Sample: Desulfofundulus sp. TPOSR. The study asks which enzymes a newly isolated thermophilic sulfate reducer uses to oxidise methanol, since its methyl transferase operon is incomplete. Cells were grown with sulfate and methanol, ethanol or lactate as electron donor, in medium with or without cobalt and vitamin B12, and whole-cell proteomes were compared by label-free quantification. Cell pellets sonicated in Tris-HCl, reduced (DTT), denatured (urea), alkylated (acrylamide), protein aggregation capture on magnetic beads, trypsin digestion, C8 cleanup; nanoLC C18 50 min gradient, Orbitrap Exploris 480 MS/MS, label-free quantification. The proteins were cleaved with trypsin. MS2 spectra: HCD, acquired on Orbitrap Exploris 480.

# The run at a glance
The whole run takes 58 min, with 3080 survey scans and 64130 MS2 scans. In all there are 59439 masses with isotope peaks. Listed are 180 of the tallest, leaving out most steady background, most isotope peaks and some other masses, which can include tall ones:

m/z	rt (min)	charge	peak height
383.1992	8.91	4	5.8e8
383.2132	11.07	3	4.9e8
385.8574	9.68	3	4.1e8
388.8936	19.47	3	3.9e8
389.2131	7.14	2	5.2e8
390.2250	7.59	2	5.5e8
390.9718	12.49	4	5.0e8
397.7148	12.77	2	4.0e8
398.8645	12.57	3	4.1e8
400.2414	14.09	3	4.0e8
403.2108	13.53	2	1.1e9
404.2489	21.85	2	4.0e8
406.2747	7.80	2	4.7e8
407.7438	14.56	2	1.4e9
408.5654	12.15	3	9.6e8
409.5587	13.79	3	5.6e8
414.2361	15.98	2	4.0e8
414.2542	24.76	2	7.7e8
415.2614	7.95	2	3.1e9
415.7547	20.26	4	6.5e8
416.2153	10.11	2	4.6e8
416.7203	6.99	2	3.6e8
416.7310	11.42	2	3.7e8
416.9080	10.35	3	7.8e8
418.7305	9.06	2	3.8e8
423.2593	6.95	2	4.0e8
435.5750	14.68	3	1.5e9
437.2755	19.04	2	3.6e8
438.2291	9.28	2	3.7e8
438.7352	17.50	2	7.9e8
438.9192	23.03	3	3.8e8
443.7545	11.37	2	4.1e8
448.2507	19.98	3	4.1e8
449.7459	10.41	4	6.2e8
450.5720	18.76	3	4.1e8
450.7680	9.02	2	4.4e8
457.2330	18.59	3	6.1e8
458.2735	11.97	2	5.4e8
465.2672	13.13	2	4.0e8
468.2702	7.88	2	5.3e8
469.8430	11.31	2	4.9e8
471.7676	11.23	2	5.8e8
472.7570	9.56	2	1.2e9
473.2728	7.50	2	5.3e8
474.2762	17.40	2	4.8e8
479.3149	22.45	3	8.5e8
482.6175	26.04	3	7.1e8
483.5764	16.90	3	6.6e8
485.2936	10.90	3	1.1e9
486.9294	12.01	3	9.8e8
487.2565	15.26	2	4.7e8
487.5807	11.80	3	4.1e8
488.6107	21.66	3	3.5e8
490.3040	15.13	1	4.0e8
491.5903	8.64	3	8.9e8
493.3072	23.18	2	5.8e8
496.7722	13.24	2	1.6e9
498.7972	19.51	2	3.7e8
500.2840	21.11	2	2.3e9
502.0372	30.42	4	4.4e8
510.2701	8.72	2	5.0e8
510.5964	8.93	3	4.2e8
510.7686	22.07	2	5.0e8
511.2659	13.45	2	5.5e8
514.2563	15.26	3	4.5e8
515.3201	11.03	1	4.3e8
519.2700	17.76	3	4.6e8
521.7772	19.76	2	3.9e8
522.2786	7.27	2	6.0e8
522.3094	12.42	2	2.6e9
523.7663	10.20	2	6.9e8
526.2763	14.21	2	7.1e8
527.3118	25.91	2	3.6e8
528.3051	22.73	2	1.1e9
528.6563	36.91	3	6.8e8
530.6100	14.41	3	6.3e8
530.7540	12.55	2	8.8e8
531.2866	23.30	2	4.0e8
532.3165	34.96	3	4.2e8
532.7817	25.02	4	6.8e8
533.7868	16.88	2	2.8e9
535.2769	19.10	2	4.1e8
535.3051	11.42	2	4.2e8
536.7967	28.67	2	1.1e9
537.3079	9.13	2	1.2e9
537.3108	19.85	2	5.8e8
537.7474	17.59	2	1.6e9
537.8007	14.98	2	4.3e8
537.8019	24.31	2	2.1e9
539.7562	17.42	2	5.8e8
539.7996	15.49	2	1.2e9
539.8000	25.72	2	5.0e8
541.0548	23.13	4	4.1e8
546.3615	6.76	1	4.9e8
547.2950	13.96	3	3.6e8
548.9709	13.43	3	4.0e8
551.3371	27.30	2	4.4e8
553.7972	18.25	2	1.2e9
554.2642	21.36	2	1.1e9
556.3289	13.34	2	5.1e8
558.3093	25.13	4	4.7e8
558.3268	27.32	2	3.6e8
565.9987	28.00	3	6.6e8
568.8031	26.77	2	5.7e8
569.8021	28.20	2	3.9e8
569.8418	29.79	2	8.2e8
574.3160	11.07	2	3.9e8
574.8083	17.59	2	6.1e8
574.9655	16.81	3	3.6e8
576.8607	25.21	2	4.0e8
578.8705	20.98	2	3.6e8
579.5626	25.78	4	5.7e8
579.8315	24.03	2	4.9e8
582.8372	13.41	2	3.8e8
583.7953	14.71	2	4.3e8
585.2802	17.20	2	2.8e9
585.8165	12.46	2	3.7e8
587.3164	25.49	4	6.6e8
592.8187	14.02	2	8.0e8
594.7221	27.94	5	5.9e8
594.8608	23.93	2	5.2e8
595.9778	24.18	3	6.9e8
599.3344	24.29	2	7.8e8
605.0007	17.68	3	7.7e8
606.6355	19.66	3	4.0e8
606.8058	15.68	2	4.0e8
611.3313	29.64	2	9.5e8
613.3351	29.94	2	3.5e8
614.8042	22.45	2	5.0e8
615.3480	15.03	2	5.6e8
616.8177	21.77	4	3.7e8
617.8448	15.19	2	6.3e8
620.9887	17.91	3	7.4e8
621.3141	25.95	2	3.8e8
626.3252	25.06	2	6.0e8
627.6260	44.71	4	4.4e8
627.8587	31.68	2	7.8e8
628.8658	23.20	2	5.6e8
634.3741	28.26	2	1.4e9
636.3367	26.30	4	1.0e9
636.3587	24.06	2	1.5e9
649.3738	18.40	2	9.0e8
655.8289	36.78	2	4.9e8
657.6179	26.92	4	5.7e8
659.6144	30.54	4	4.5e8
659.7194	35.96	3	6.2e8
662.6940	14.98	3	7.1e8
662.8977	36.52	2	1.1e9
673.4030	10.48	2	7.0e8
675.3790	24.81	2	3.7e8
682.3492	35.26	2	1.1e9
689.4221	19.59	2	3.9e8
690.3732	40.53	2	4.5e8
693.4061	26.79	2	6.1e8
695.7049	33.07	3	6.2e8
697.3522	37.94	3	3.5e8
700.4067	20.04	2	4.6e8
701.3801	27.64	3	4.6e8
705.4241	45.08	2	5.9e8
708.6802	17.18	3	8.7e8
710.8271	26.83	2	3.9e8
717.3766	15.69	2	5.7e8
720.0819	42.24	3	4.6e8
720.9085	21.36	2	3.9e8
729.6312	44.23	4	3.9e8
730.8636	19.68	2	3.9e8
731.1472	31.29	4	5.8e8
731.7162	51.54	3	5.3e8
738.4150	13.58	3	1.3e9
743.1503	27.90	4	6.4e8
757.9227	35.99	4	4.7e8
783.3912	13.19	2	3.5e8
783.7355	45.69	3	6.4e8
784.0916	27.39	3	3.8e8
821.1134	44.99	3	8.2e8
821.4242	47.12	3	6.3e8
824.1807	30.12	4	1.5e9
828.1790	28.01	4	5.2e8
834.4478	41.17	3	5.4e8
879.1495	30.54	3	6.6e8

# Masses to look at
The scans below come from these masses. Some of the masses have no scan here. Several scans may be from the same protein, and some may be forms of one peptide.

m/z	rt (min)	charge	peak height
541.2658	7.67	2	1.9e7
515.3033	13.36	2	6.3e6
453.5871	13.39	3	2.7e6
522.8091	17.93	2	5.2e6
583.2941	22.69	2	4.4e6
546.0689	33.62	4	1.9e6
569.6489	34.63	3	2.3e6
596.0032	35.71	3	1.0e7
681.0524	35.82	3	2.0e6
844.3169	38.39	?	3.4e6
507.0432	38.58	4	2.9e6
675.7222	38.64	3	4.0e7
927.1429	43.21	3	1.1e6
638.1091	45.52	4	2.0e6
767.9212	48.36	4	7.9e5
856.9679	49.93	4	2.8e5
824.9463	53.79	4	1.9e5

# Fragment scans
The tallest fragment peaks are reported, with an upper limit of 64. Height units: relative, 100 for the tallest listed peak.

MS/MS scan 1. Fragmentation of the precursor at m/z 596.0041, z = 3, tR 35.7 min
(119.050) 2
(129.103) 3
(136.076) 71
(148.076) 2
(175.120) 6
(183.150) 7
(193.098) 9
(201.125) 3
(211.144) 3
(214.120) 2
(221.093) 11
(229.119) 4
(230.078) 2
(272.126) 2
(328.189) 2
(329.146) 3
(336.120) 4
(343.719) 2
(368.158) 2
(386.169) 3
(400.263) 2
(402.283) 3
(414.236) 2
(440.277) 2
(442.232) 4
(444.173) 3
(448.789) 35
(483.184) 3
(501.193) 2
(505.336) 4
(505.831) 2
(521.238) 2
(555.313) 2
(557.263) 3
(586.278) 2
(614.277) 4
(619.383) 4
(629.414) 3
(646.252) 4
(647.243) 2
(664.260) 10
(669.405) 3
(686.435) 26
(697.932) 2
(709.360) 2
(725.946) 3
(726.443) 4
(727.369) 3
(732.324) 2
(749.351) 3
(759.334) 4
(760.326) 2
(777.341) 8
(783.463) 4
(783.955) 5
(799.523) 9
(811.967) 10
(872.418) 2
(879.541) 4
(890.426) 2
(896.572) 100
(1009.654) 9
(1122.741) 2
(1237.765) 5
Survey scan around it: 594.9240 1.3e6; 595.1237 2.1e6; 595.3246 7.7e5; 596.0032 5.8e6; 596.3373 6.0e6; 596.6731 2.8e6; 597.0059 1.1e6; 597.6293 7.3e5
Sequence: YGDGGVDLLPIGNLVKR
Confidence in the match: 99%
Protein: NH(3)-dependent NAD(+) synthetase (nadE, A0A1M6H6M7, Desulfofundulus thermosubterraneus)
Identified fragments:
Y immonium 136.076
y1 175.120
internal-LP-CO 183.150
a2 193.098
internal-DL-CO 201.125
internal-LP 211.144
internal-GGV 214.120
b2 221.093
internal-DL 229.119
internal-GDG 230.078
internal-GVD 272.126
internal-VDL 328.189
internal-DGGV 329.146
b3 336.120
y6^2+ 343.719
y7^2+ 400.263
y3 402.283
y8-NH3^2+ 440.277
y8^2+ 448.789
y9^2+ 505.336
y11^2+ 619.383
y5 629.414
b7-H2O 646.252
b7 664.260
y6-NH3 669.405
y6 686.435
y14^2+ 725.946
y14^2+ M+1 726.443
a8 749.351
b8-H2O 759.334
b8 777.341
y15^2+ 783.463
y7 799.523
y16^2+ 811.967
b9-H2O 872.418
y8-NH3 879.541
b9 890.426
y8 896.572
y9 1009.654
y10 1122.741
y11 1237.765

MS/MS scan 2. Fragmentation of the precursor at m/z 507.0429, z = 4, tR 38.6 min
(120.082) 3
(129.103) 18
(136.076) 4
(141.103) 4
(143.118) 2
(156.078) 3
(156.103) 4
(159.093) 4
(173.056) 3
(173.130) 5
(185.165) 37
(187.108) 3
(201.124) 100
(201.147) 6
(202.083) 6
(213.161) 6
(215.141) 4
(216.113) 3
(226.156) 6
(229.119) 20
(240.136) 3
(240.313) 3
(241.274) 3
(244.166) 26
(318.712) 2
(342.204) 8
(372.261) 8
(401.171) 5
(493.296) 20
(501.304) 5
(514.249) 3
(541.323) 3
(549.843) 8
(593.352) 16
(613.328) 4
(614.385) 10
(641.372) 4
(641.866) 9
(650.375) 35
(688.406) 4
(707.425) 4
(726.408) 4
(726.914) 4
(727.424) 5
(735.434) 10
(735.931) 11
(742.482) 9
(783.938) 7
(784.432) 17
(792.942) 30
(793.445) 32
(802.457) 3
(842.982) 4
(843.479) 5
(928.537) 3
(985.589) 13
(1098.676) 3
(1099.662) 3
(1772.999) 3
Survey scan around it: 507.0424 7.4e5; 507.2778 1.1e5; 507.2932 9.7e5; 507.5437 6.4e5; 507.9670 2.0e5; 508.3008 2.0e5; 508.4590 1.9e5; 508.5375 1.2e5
Sequence: DILVDGLNSLGWKLEKPK
Confidence in the match: 99%
Protein: LL-diaminopimelate aminotransferase (dapL, A0A1M6BR64, Desulfofundulus thermosubterraneus)
Identified fragments:
y1-H2O 129.103
W immonium 159.093
internal-DG 173.056
internal-LV-CO 185.165
a2 201.124
internal-NS 202.083
internal-LV 213.161
y2-H2O 226.156
b2 229.119
y2 244.166
b3 342.204
y3 372.261
y8^2+ 493.296
y4 501.304
y9-NH3^2+ 541.323
y9^2+ 549.843
y10^2+ 593.352
b6 613.328
y5 614.385
y11-H2O^2+ 641.372
y11-NH3^2+ 641.866
y11^2+ 650.375
b7 726.408
y13-NH3^2+ 726.914
y13^2+ 735.434
y13^2+ M+1 735.931
y6 742.482
y14-H2O^2+ 783.938
y14-NH3^2+ 784.432
y14^2+ 792.942
y14^2+ M+1 793.445
y8 985.589
y9 1098.676

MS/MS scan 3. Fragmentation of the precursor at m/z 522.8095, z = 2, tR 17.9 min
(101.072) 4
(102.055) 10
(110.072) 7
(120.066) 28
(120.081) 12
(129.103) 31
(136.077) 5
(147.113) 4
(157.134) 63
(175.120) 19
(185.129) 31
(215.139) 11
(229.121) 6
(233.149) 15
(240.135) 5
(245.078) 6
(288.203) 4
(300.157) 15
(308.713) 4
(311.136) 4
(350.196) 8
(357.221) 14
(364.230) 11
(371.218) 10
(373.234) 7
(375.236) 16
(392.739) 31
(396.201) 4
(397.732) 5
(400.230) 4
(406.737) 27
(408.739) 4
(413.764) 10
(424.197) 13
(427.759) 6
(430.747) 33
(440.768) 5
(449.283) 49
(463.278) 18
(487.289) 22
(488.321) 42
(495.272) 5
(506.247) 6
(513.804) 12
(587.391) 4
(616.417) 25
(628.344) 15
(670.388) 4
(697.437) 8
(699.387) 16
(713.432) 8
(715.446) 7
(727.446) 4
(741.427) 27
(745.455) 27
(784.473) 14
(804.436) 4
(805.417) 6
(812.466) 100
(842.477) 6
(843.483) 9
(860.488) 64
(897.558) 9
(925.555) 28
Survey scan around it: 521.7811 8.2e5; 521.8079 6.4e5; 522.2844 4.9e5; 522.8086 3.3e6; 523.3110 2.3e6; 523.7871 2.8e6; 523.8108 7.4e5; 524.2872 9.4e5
Sequence: VAEEIKSLR
Confidence in the match: 55%
Protein: PpiC domain-containing protein (GFC01_04265, A0A6N7INE2, Desulfofundulus thermobenzoicus), if the peptide is right
Identified fragments:
E immonium 102.055
y1 175.120
y2 288.203
b3 300.157
y5^2+ 308.713
y3-H2O 357.221
y6-H2O^2+ 364.230
y6^2+ 373.234
y3 375.236
parent-H2O^2+ 513.804
y5 616.417
b6 670.388
y6-H2O 727.446
y6 745.455

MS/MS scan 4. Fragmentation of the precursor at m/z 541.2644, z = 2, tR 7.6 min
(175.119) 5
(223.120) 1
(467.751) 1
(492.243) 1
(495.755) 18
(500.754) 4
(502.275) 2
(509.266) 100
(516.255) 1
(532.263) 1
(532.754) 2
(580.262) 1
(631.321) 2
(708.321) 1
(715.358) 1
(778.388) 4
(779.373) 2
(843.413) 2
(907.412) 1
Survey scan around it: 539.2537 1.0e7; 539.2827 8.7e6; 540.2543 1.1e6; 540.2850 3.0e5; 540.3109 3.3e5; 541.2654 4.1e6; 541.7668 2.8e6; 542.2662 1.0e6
Sequence: M(ox)RFEQAQR
Confidence in the match: 90%
Protein: LL-diaminopimelate aminotransferase (dapL, A0A1M6BR64, Desulfofundulus thermosubterraneus)
Identified fragments:
y1 175.119
y7^2+ 467.751
y4 502.275
parent-CH4SO^2+ 509.266
parent-H2O^2+ 532.263
parent-NH3^2+ 532.754
b4 580.262
y5 631.321
b5 708.321
b6-CH4SO 715.358
y6 778.388
b7-CH4SO 843.413
b7 907.412

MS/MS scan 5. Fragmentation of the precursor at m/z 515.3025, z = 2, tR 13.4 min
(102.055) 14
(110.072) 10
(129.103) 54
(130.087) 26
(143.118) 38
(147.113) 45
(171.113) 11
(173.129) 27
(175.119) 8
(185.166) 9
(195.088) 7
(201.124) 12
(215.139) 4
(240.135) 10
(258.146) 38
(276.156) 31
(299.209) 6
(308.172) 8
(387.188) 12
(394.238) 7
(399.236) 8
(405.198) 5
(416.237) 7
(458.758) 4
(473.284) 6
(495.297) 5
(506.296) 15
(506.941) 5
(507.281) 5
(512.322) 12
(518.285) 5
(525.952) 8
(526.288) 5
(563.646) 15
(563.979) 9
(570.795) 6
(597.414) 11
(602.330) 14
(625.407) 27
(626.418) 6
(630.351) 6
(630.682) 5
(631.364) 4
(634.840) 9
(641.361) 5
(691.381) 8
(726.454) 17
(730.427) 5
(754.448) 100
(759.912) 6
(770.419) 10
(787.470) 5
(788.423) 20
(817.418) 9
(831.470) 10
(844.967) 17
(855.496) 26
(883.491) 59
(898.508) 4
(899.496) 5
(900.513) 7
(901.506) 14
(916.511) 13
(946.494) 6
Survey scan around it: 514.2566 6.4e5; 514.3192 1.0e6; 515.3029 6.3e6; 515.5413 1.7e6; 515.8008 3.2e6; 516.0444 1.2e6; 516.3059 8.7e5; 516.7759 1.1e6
Sequence: IERLIEEK
Confidence in the match: 99%
Protein: LL-diaminopimelate aminotransferase (dapL, A0A1M6BR64, Desulfofundulus thermosubterraneus)
Identified fragments:
E immonium 102.055
y1-H2O 129.103
y1-NH3 130.087
y1 147.113
a2 215.139
y2-H2O 258.146
y2 276.156
y3-H2O 387.188
y6^2+ 394.238
b3 399.236
y3 405.198
y7^2+ 458.758
b4-NH3 495.297
parent-H2O^2+ 506.296
b4 512.322
y4 518.285
a5 597.414
b5 625.407
y5 631.364
a6 726.454
b6 754.448
y6 787.470
a7 855.496
b7 883.491
y7-H2O 898.508
y7-NH3 899.496
y7 916.511
Looks chimeric with: AVTVIGHLKGHDTKENLAR (4+), giving b2 171.113, y1 175.119, y4 473.284, y5 602.330, y6 730.427, y7 831.470, y8 946.494

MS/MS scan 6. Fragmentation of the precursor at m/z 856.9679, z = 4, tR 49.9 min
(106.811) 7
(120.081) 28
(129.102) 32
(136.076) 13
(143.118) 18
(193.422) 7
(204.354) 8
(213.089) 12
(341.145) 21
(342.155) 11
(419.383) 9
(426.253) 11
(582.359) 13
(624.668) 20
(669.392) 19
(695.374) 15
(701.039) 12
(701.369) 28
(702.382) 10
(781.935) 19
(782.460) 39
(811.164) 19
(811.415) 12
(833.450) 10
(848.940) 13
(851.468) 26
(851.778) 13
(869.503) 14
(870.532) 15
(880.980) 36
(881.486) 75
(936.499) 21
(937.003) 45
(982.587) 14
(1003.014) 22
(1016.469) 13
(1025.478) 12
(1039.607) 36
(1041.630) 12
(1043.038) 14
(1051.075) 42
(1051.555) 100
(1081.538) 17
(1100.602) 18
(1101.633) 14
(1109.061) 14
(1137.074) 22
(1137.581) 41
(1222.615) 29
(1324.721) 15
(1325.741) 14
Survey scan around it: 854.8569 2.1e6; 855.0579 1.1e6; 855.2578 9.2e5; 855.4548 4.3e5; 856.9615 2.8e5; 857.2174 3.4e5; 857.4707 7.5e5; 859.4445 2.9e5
Sequence: KAAGIDIISLGIGDPDQPTPDHIIEELIKEAR
Confidence in the match: 90%
Protein: LL-diaminopimelate aminotransferase (dapL, A0A1M6BR64, Desulfofundulus thermosubterraneus)
Identified fragments:
internal-PDQ 341.145
b9-H2O^2+ 426.253
b7 669.392
y18^3+ 701.039
y18^3+ M+1 701.369
y13^2+ 781.935
b9 869.503
y15^2+ 880.980
b18^2+ 881.486
y16-NH3^2+ 936.499
y16-NH3^2+ M+1 937.003
b10 982.587
b11 1039.607
y20^2+ 1137.074
y20^2+ M+1 1137.581
b14 1324.721

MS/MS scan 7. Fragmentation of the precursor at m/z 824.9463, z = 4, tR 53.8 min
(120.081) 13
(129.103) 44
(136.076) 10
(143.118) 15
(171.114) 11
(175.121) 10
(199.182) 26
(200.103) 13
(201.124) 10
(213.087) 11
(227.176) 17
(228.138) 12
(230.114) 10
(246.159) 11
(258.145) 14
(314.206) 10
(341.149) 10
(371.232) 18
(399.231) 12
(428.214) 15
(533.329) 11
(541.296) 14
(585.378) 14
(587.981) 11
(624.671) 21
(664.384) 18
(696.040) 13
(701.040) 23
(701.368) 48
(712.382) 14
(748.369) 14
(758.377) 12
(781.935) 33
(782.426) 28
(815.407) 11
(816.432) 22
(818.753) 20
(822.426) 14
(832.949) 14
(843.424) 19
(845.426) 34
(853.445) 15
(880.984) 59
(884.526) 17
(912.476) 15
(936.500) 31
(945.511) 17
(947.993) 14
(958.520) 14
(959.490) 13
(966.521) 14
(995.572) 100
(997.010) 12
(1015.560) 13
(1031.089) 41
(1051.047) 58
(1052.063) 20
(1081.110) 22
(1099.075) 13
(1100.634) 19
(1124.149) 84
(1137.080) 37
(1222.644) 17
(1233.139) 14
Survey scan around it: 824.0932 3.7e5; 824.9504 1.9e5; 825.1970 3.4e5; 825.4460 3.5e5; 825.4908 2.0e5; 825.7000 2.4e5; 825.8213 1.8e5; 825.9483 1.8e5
Compared with scan 6, this peptide measures about 128.09 Da lighter. Recurring here: that scan's y13^2+, y15^2+, y18^3+ and y20^2+. Moved by the same mass: scan 6's b7 to 541.296 (b6 here).
Sequence: AAGIDIISLGIGDPDQPTPDHIIEELIKEAR
Confidence in the match: 90%
Protein: LL-diaminopimelate aminotransferase (dapL, A0A1M6BR64, Desulfofundulus thermosubterraneus)
Identified fragments:
y1 175.121
b3 200.103
y2 246.159
internal-SLG 258.145
internal-PDQ 341.149
internal-IKE 371.232
b5 428.214
b6 541.296
y18^3+ 701.040
y18^3+ M+1 701.368
y20^3+ 758.377
y13^2+ 781.935
y15^2+ 880.984
y16-NH3^2+ 936.500
y18^2+ 1051.047
b22^2+ 1099.075
y9 1100.634
y20^2+ 1137.080

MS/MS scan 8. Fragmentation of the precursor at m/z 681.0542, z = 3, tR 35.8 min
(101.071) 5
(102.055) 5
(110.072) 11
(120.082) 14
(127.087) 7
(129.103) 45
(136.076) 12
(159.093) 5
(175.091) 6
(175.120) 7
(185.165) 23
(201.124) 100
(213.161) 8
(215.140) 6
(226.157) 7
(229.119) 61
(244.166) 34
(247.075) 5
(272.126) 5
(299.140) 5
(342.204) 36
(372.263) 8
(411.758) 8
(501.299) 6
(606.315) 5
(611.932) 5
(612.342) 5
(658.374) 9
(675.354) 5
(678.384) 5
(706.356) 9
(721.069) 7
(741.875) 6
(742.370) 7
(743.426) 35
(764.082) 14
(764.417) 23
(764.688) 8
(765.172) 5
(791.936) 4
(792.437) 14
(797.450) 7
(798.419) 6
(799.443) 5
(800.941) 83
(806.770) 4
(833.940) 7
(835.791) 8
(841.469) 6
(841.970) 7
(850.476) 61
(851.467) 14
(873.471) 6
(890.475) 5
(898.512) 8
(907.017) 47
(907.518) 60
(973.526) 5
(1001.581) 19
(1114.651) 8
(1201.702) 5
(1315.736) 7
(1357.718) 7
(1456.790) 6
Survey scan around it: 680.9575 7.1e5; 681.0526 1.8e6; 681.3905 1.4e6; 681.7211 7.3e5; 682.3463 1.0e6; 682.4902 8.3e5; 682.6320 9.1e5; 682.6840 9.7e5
Compared with scan 2, this peptide measures about 16.00 Da heavier. Recurring here: scan 2's b2, b3, y2 and y3. Shifted by that mass, divided by the ion's charge: scan 2's y8 to 1001.581, y11^2+ to 658.374, y13^2+ to 743.426, y14^2+ to 800.941.
Sequence: DILVDGLNSLGW(ox)KLEKPK
Confidence in the match: 70%
Protein: LL-diaminopimelate aminotransferase (dapL, A0A1M6BR64, Desulfofundulus thermosubterraneus), if the peptide is right
Identified fragments:
E immonium 102.055
y1-H2O 129.103
W immonium 159.093
internal-LV-CO 185.165
a2 201.124
internal-LV 213.161
y2-H2O 226.157
b2 229.119
y2 244.166
internal-VDG 272.126
b3 342.204
y3 372.263
y11^2+ 658.374
y13^2+ 743.426
y14-H2O^2+ 791.936
y14^2+ 800.941
y15-H2O^2+ 841.469
y15-NH3^2+ 841.970
y15^2+ 850.476
y16-NH3^2+ 898.512
y16^2+ 907.017
y16^2+ M+1 907.518
y8 1001.581
y10 1201.702
y11 1315.736

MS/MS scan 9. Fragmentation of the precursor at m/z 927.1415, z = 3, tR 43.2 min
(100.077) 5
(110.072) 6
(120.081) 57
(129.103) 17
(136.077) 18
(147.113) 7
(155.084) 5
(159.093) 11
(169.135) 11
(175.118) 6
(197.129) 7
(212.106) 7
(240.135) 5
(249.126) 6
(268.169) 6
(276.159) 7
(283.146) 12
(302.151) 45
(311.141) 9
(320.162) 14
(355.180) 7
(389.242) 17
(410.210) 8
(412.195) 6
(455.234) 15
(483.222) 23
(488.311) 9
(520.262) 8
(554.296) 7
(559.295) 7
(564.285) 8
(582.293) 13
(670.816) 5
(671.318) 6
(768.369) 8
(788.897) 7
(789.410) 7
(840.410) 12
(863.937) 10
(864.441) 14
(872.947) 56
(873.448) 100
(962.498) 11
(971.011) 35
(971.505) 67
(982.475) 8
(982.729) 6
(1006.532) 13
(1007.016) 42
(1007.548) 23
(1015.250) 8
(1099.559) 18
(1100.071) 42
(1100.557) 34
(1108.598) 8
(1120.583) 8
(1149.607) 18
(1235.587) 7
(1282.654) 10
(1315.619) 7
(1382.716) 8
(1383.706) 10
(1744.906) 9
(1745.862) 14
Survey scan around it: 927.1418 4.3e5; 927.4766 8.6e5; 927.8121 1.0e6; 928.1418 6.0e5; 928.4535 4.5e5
Sequence: ATFYVWAPVPAGHTSESFTELVLEK
Confidence in the match: 99%
Protein: LL-diaminopimelate aminotransferase (dapL, A0A1M6BR64, Desulfofundulus thermosubterraneus)
Identified fragments:
H immonium 110.072
F immonium 120.081
y1-H2O 129.103
Y immonium 136.077
y1 147.113
b2-H2O 155.084
W immonium 159.093
internal-PV-CO 169.135
internal-PV 197.129
internal-TF 249.126
internal-APV 268.169
y2 276.159
internal-FY-CO 283.146
b3-H2O 302.151
internal-FY 311.141
b3 320.162
internal-WAP 355.180
y3 389.242
internal-FYV 410.210
a4 455.234
b4 483.222
y4 488.311
internal-YVWA 520.262
b5-H2O 564.285
b5 582.293
b6 768.369
y14^2+ 788.897
y16-H2O^2+ 863.937
y16-NH3^2+ 864.441
y16^2+ 872.947
y16^2+ M+1 873.448
y18-NH3^2+ 962.498
y18^2+ 971.011
y18^2+ M+1 971.505
y19^2+ 1006.532
y20^2+ 1099.559
y12 1382.716
y16 1744.906

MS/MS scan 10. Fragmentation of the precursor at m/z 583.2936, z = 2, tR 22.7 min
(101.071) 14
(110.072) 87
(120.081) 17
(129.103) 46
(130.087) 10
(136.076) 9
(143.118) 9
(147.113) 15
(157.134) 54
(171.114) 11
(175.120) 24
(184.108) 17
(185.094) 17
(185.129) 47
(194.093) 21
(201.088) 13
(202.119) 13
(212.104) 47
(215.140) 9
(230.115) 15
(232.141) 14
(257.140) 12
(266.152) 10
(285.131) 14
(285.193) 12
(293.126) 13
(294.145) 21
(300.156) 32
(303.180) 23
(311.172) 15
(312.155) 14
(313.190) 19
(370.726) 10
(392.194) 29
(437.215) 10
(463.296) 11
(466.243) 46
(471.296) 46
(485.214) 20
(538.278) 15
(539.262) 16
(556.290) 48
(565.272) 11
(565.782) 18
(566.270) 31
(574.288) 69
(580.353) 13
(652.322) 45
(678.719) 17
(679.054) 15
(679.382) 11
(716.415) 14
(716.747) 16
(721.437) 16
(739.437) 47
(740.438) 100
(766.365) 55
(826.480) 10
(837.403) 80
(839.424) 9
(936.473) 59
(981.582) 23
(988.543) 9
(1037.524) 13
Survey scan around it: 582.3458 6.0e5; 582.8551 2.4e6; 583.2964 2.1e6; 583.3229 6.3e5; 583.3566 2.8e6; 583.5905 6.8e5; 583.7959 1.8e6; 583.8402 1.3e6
Sequence: QTVANWYAGR
Confidence in the match: 99%
Protein: LL-diaminopimelate aminotransferase (dapL, A0A1M6BR64, Desulfofundulus thermosubterraneus)
Identified fragments:
a1 101.071
Y immonium 136.076
y1 175.120
a2 202.119
b2-H2O 212.104
b2 230.115
y2 232.141
y3 303.180
b3-H2O 311.172
b3-NH3 312.155
y4 466.243
parent-H2O^2+ 574.288
y5 652.322
y6 766.365
y7 837.403
y8 936.473
y9 1037.524

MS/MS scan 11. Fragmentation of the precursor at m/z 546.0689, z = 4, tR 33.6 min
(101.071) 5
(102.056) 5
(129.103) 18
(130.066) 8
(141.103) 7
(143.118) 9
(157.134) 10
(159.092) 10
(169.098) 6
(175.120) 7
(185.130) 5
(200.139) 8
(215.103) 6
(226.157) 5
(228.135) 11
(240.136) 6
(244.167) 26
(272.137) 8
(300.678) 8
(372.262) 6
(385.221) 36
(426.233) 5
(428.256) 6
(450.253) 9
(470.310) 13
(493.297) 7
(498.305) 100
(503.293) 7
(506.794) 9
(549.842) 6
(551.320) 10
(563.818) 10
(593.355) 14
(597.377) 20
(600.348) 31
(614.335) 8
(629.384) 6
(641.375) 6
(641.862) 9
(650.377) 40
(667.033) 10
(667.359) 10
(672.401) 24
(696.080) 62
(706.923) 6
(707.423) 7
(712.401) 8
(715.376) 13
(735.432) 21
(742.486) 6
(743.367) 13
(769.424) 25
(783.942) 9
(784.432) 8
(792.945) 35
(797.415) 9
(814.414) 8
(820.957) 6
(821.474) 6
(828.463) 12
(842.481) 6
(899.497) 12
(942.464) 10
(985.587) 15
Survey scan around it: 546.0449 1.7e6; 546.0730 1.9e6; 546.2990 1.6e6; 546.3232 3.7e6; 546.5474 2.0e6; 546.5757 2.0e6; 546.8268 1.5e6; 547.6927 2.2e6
Against scan 2, the neutral mass is about 156.10 Da heavier. Recurring here: that scan's y6, y8, y8^2+, y9^2+, y10^2+, y11^2+, y13^2+ and y14^2+. Moved by the same mass: scan 2's b2 to 385.221 (b3 here), b3 to 498.305 (b4 here), b6 to 769.424 (b7 here).
Sequence: RDILVDGLNSLGWKLEKPK
Confidence in the match: 99%
Protein: LL-diaminopimelate aminotransferase (dapL, A0A1M6BR64, Desulfofundulus thermosubterraneus)
Identified fragments:
E immonium 102.056
y1-H2O 129.103
W immonium 159.092
internal-VD 215.103
y2-H2O 226.157
internal-LN 228.135
y2 244.167
b2 272.137
y3 372.262
b3 385.221
a4 470.310
y8^2+ 493.297
b4 498.305
y9^2+ 549.842
y10^2+ 593.355
b5 597.377
y11-H2O^2+ 641.375
y11-NH3^2+ 641.862
y11^2+ 650.377
y12^2+ 706.923
y12^2+ M+1 707.423
b6 712.401
y13^2+ 735.432
y6 742.486
b7 769.424
y14-H2O^2+ 783.942
b14^2+ 784.432
y14^2+ 792.945
y15^2+ 842.481
y8 985.587
Looks chimeric with: KALDWEAQINLAIDPEKAR (4+), giving y1 175.120, b2 200.139, b4 428.256, y4 503.293, y5 600.348, b5 614.335, y6 715.376, b7 814.414, y7 828.463, y8 899.497

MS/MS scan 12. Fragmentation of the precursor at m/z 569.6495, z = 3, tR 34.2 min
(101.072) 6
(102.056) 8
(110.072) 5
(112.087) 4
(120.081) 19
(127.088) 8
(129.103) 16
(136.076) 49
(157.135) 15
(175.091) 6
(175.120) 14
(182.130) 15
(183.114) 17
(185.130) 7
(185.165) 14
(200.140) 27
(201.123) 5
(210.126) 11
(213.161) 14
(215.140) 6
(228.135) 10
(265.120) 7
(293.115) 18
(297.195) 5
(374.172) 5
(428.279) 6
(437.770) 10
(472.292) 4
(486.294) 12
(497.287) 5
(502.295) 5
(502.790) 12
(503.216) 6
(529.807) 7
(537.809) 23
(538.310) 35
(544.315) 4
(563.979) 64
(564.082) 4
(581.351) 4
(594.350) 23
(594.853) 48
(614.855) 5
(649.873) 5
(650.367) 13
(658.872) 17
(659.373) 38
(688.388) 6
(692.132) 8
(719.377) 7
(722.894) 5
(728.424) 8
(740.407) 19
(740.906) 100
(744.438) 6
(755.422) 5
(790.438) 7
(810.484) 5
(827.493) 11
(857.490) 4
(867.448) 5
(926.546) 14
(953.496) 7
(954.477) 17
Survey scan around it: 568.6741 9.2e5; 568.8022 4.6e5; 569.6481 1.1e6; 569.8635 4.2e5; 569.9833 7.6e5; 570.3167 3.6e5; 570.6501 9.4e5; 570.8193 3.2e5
Sequence: QVYELAEYLGIPRR
Confidence in the match: 99%
Protein: NH(3)-dependent NAD(+) synthetase (nadE, A0A1M6H6M7, Desulfofundulus thermosubterraneus)
Identified fragments:
a1 101.072
E immonium 102.056
R-NH3 immonium 112.087
Y immonium 136.076
y1 175.120
a2 200.140
b2-H2O 210.126
b2 228.135
b3-NH3 374.172
y3 428.279
y7^2+ 437.770
y8^2+ 502.295
b4-NH3 503.216
y9^2+ 537.809
parent-NH3^3+ 563.979
y5-NH3 581.351
y10^2+ 594.350
y11-H2O^2+ 649.873
y11-NH3^2+ 650.367
y11^2+ 658.872
y12^2+ 740.407
y7-NH3 857.490

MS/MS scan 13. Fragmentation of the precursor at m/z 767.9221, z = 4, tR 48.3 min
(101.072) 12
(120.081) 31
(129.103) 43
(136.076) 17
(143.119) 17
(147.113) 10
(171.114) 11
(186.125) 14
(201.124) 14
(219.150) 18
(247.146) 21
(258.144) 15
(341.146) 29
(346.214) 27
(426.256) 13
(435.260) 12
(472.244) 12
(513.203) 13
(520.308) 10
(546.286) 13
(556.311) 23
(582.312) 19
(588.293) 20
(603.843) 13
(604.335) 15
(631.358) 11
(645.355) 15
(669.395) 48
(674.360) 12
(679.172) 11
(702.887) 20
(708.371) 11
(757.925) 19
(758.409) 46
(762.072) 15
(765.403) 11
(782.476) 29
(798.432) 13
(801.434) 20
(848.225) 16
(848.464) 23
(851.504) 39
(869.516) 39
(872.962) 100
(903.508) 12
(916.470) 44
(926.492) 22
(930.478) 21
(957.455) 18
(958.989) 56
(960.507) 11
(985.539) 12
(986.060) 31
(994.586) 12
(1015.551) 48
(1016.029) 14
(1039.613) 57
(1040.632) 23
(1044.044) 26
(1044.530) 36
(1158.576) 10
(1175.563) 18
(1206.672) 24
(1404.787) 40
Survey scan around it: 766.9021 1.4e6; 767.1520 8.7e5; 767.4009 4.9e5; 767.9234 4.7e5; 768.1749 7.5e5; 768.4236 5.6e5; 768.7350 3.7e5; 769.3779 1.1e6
Relative to scan 6, this peptide measures about 356.18 Da lighter. The peaks in common include that scan's b7, b9 and b11. Shifted by that mass, divided by the ion's charge: scan 6's y13^2+ to 603.843 (y10^2+ here), y15^2+ to 702.887 (y12^2+ here), y18^3+ to 582.312 (y15^3+ here), y20^2+ to 958.989 (y17^2+ here).
Sequence: KAAGIDIISLGIGDPDQPTPDHIIEELIK
Confidence in the match: 99%
Protein: LL-diaminopimelate aminotransferase (dapL, A0A1M6BR64, Desulfofundulus thermosubterraneus)
Identified fragments:
Q immonium 101.072
y1-H2O 129.103
internal-GI-CO 143.119
y1 147.113
internal-GI 171.114
internal-IS 201.124
internal-SLG 258.144
internal-PDQ 341.146
b9-H2O^2+ 426.256
b9^2+ 435.260
b11^2+ 520.308
b6 556.311
y15^3+ 582.312
y10^2+ 603.843
y5 631.358
y11-H2O^2+ 645.355
b7 669.395
y12^2+ 702.887
y13-H2O^2+ 757.925
y13-NH3^2+ 758.409
b8 782.476
b9-H2O 851.504
b9 869.516
y15^2+ 872.962
y16^2+ 930.478
y17^2+ 958.989
y8 994.586
b11 1039.613
y19^2+ 1044.044
y10 1206.672
y12 1404.787

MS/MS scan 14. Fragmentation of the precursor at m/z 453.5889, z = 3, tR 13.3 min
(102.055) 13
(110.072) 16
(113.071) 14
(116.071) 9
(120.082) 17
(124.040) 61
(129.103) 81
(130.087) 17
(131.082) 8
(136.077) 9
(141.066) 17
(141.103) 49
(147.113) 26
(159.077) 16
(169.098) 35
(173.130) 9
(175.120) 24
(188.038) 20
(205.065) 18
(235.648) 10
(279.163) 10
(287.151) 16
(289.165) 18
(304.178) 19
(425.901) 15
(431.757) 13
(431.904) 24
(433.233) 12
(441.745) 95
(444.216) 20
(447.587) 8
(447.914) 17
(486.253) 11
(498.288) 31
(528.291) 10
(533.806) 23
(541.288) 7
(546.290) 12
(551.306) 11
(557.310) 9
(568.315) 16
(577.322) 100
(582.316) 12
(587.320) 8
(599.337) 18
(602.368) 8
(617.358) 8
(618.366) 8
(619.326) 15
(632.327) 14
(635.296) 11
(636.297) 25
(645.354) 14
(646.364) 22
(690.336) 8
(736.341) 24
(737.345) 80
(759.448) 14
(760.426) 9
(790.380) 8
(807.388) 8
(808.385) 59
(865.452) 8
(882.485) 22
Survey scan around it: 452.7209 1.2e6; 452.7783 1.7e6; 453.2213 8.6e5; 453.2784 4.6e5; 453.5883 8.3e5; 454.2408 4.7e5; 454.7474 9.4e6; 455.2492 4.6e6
Sequence: FRPPTEKDLQK
Confidence in the match: 90%
Protein: Glycosyltransferase involved in cell wall bisynthesis (SAMN02745219_02886, A0A1M6KH69, Desulfofundulus thermosubterraneus)
Identified fragments:
E immonium 102.055
F immonium 120.082
y1-H2O 129.103
y1-NH3 130.087
y1 147.113
b2-NH3 287.151
b2 304.178
parent-H2O^3+ 447.587
parent-NH3^3+ 447.914
b8^2+ 486.253
b4 498.288
y9^2+ 528.291
b5-NH3 582.316
b5 599.337
y6 760.426

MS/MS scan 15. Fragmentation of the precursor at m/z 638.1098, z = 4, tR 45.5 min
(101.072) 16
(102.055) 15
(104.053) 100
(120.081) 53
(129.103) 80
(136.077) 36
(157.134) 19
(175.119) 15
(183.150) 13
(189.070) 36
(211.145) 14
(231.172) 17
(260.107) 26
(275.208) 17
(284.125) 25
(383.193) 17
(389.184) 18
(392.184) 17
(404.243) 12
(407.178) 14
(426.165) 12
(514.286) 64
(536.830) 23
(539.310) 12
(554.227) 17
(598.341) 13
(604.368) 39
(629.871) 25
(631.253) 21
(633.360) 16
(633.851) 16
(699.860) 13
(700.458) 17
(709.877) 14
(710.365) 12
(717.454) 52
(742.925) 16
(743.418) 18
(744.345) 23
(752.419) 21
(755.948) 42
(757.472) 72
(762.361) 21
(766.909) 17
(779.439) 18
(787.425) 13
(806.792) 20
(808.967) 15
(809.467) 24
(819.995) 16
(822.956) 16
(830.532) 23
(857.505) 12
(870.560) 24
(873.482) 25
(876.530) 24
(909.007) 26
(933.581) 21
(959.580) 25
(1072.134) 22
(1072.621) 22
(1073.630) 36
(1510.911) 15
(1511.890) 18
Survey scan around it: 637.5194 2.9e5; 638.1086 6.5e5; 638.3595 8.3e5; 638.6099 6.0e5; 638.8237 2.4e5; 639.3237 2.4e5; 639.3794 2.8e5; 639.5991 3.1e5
Sequence: MGAFDYLLKPLQINDLIETVKK
Confidence in the match: 99%
Protein: Stage 0 sporulation protein A homolog (SAMN02745219_00223, A0A1M6APD8, Desulfofundulus thermosubterraneus)
Identified fragments:
Q immonium 101.072
E immonium 102.055
M immonium 104.053
F immonium 120.081
y1-H2O 129.103
Y immonium 136.077
b2 189.070
b3 260.107
y2 275.208
internal-DYL 392.184
b4 407.178
internal-FDY 426.165
y5 604.368
parent-NH3^4+ 633.851
y6 717.454
y13^2+ 755.948
y21^3+ 806.792
y14^2+ 819.995
y7 830.532
y15^2+ 876.530
y18^2+ 1072.134

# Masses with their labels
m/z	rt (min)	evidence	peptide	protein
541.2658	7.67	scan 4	M(ox)RFEQAQR	dapL
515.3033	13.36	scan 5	IERLIEEK	dapL
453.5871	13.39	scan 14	FRPPTEKDLQK	Glycosyltransferase involved in cell wall bisynthesis (A0A1M6KH69)
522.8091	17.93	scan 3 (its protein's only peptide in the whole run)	VAEEIKSLR (uncertain)	PpiC domain-containing protein (A0A6N7INE2), if the peptide is right (rests on one peptide)
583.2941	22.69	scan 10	QTVANWYAGR	dapL
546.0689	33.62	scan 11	RDILVDGLNSLGWKLEKPK	dapL
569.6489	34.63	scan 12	QVYELAEYLGIPRR	nadE
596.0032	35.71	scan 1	YGDGGVDLLPIGNLVKR	nadE
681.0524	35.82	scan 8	DILVDGLNSLGW(ox)KLEKPK (uncertain)	dapL, if the peptide is right
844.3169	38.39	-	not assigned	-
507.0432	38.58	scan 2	DILVDGLNSLGWKLEKPK	dapL
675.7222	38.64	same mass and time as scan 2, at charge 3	DILVDGLNSLGWKLEKPK	dapL
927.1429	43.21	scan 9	ATFYVWAPVPAGHTSESFTELVLEK	dapL
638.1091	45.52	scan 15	MGAFDYLLKPLQINDLIETVKK	Stage 0 sporulation protein A homolog (A0A1M6APD8)
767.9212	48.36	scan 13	KAAGIDIISLGIGDPDQPTPDHIIEELIK	dapL
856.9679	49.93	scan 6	KAAGIDIISLGIGDPDQPTPDHIIEELIKEAR	dapL
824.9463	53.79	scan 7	AAGIDIISLGIGDPDQPTPDHIIEELIKEAR	dapL

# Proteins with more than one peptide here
- Scans 1 and 12: 2 peptides of NH(3)-dependent NAD(+) synthetase (nadE, A0A1M6H6M7, Desulfofundulus thermosubterraneus). These scans cover residues 147-177 of its 240 residues.
- Scans 2, 4, 5, 6, 7, 9, 10, 11 and 13: 9 peptides of LL-diaminopimelate aminotransferase (dapL, A0A1M6BR64, Desulfofundulus thermosubterraneus). These scans cover residues 1-8, 20-59, 77-86 and 303-346 of its 392 residues. Scan 8 may belong here too.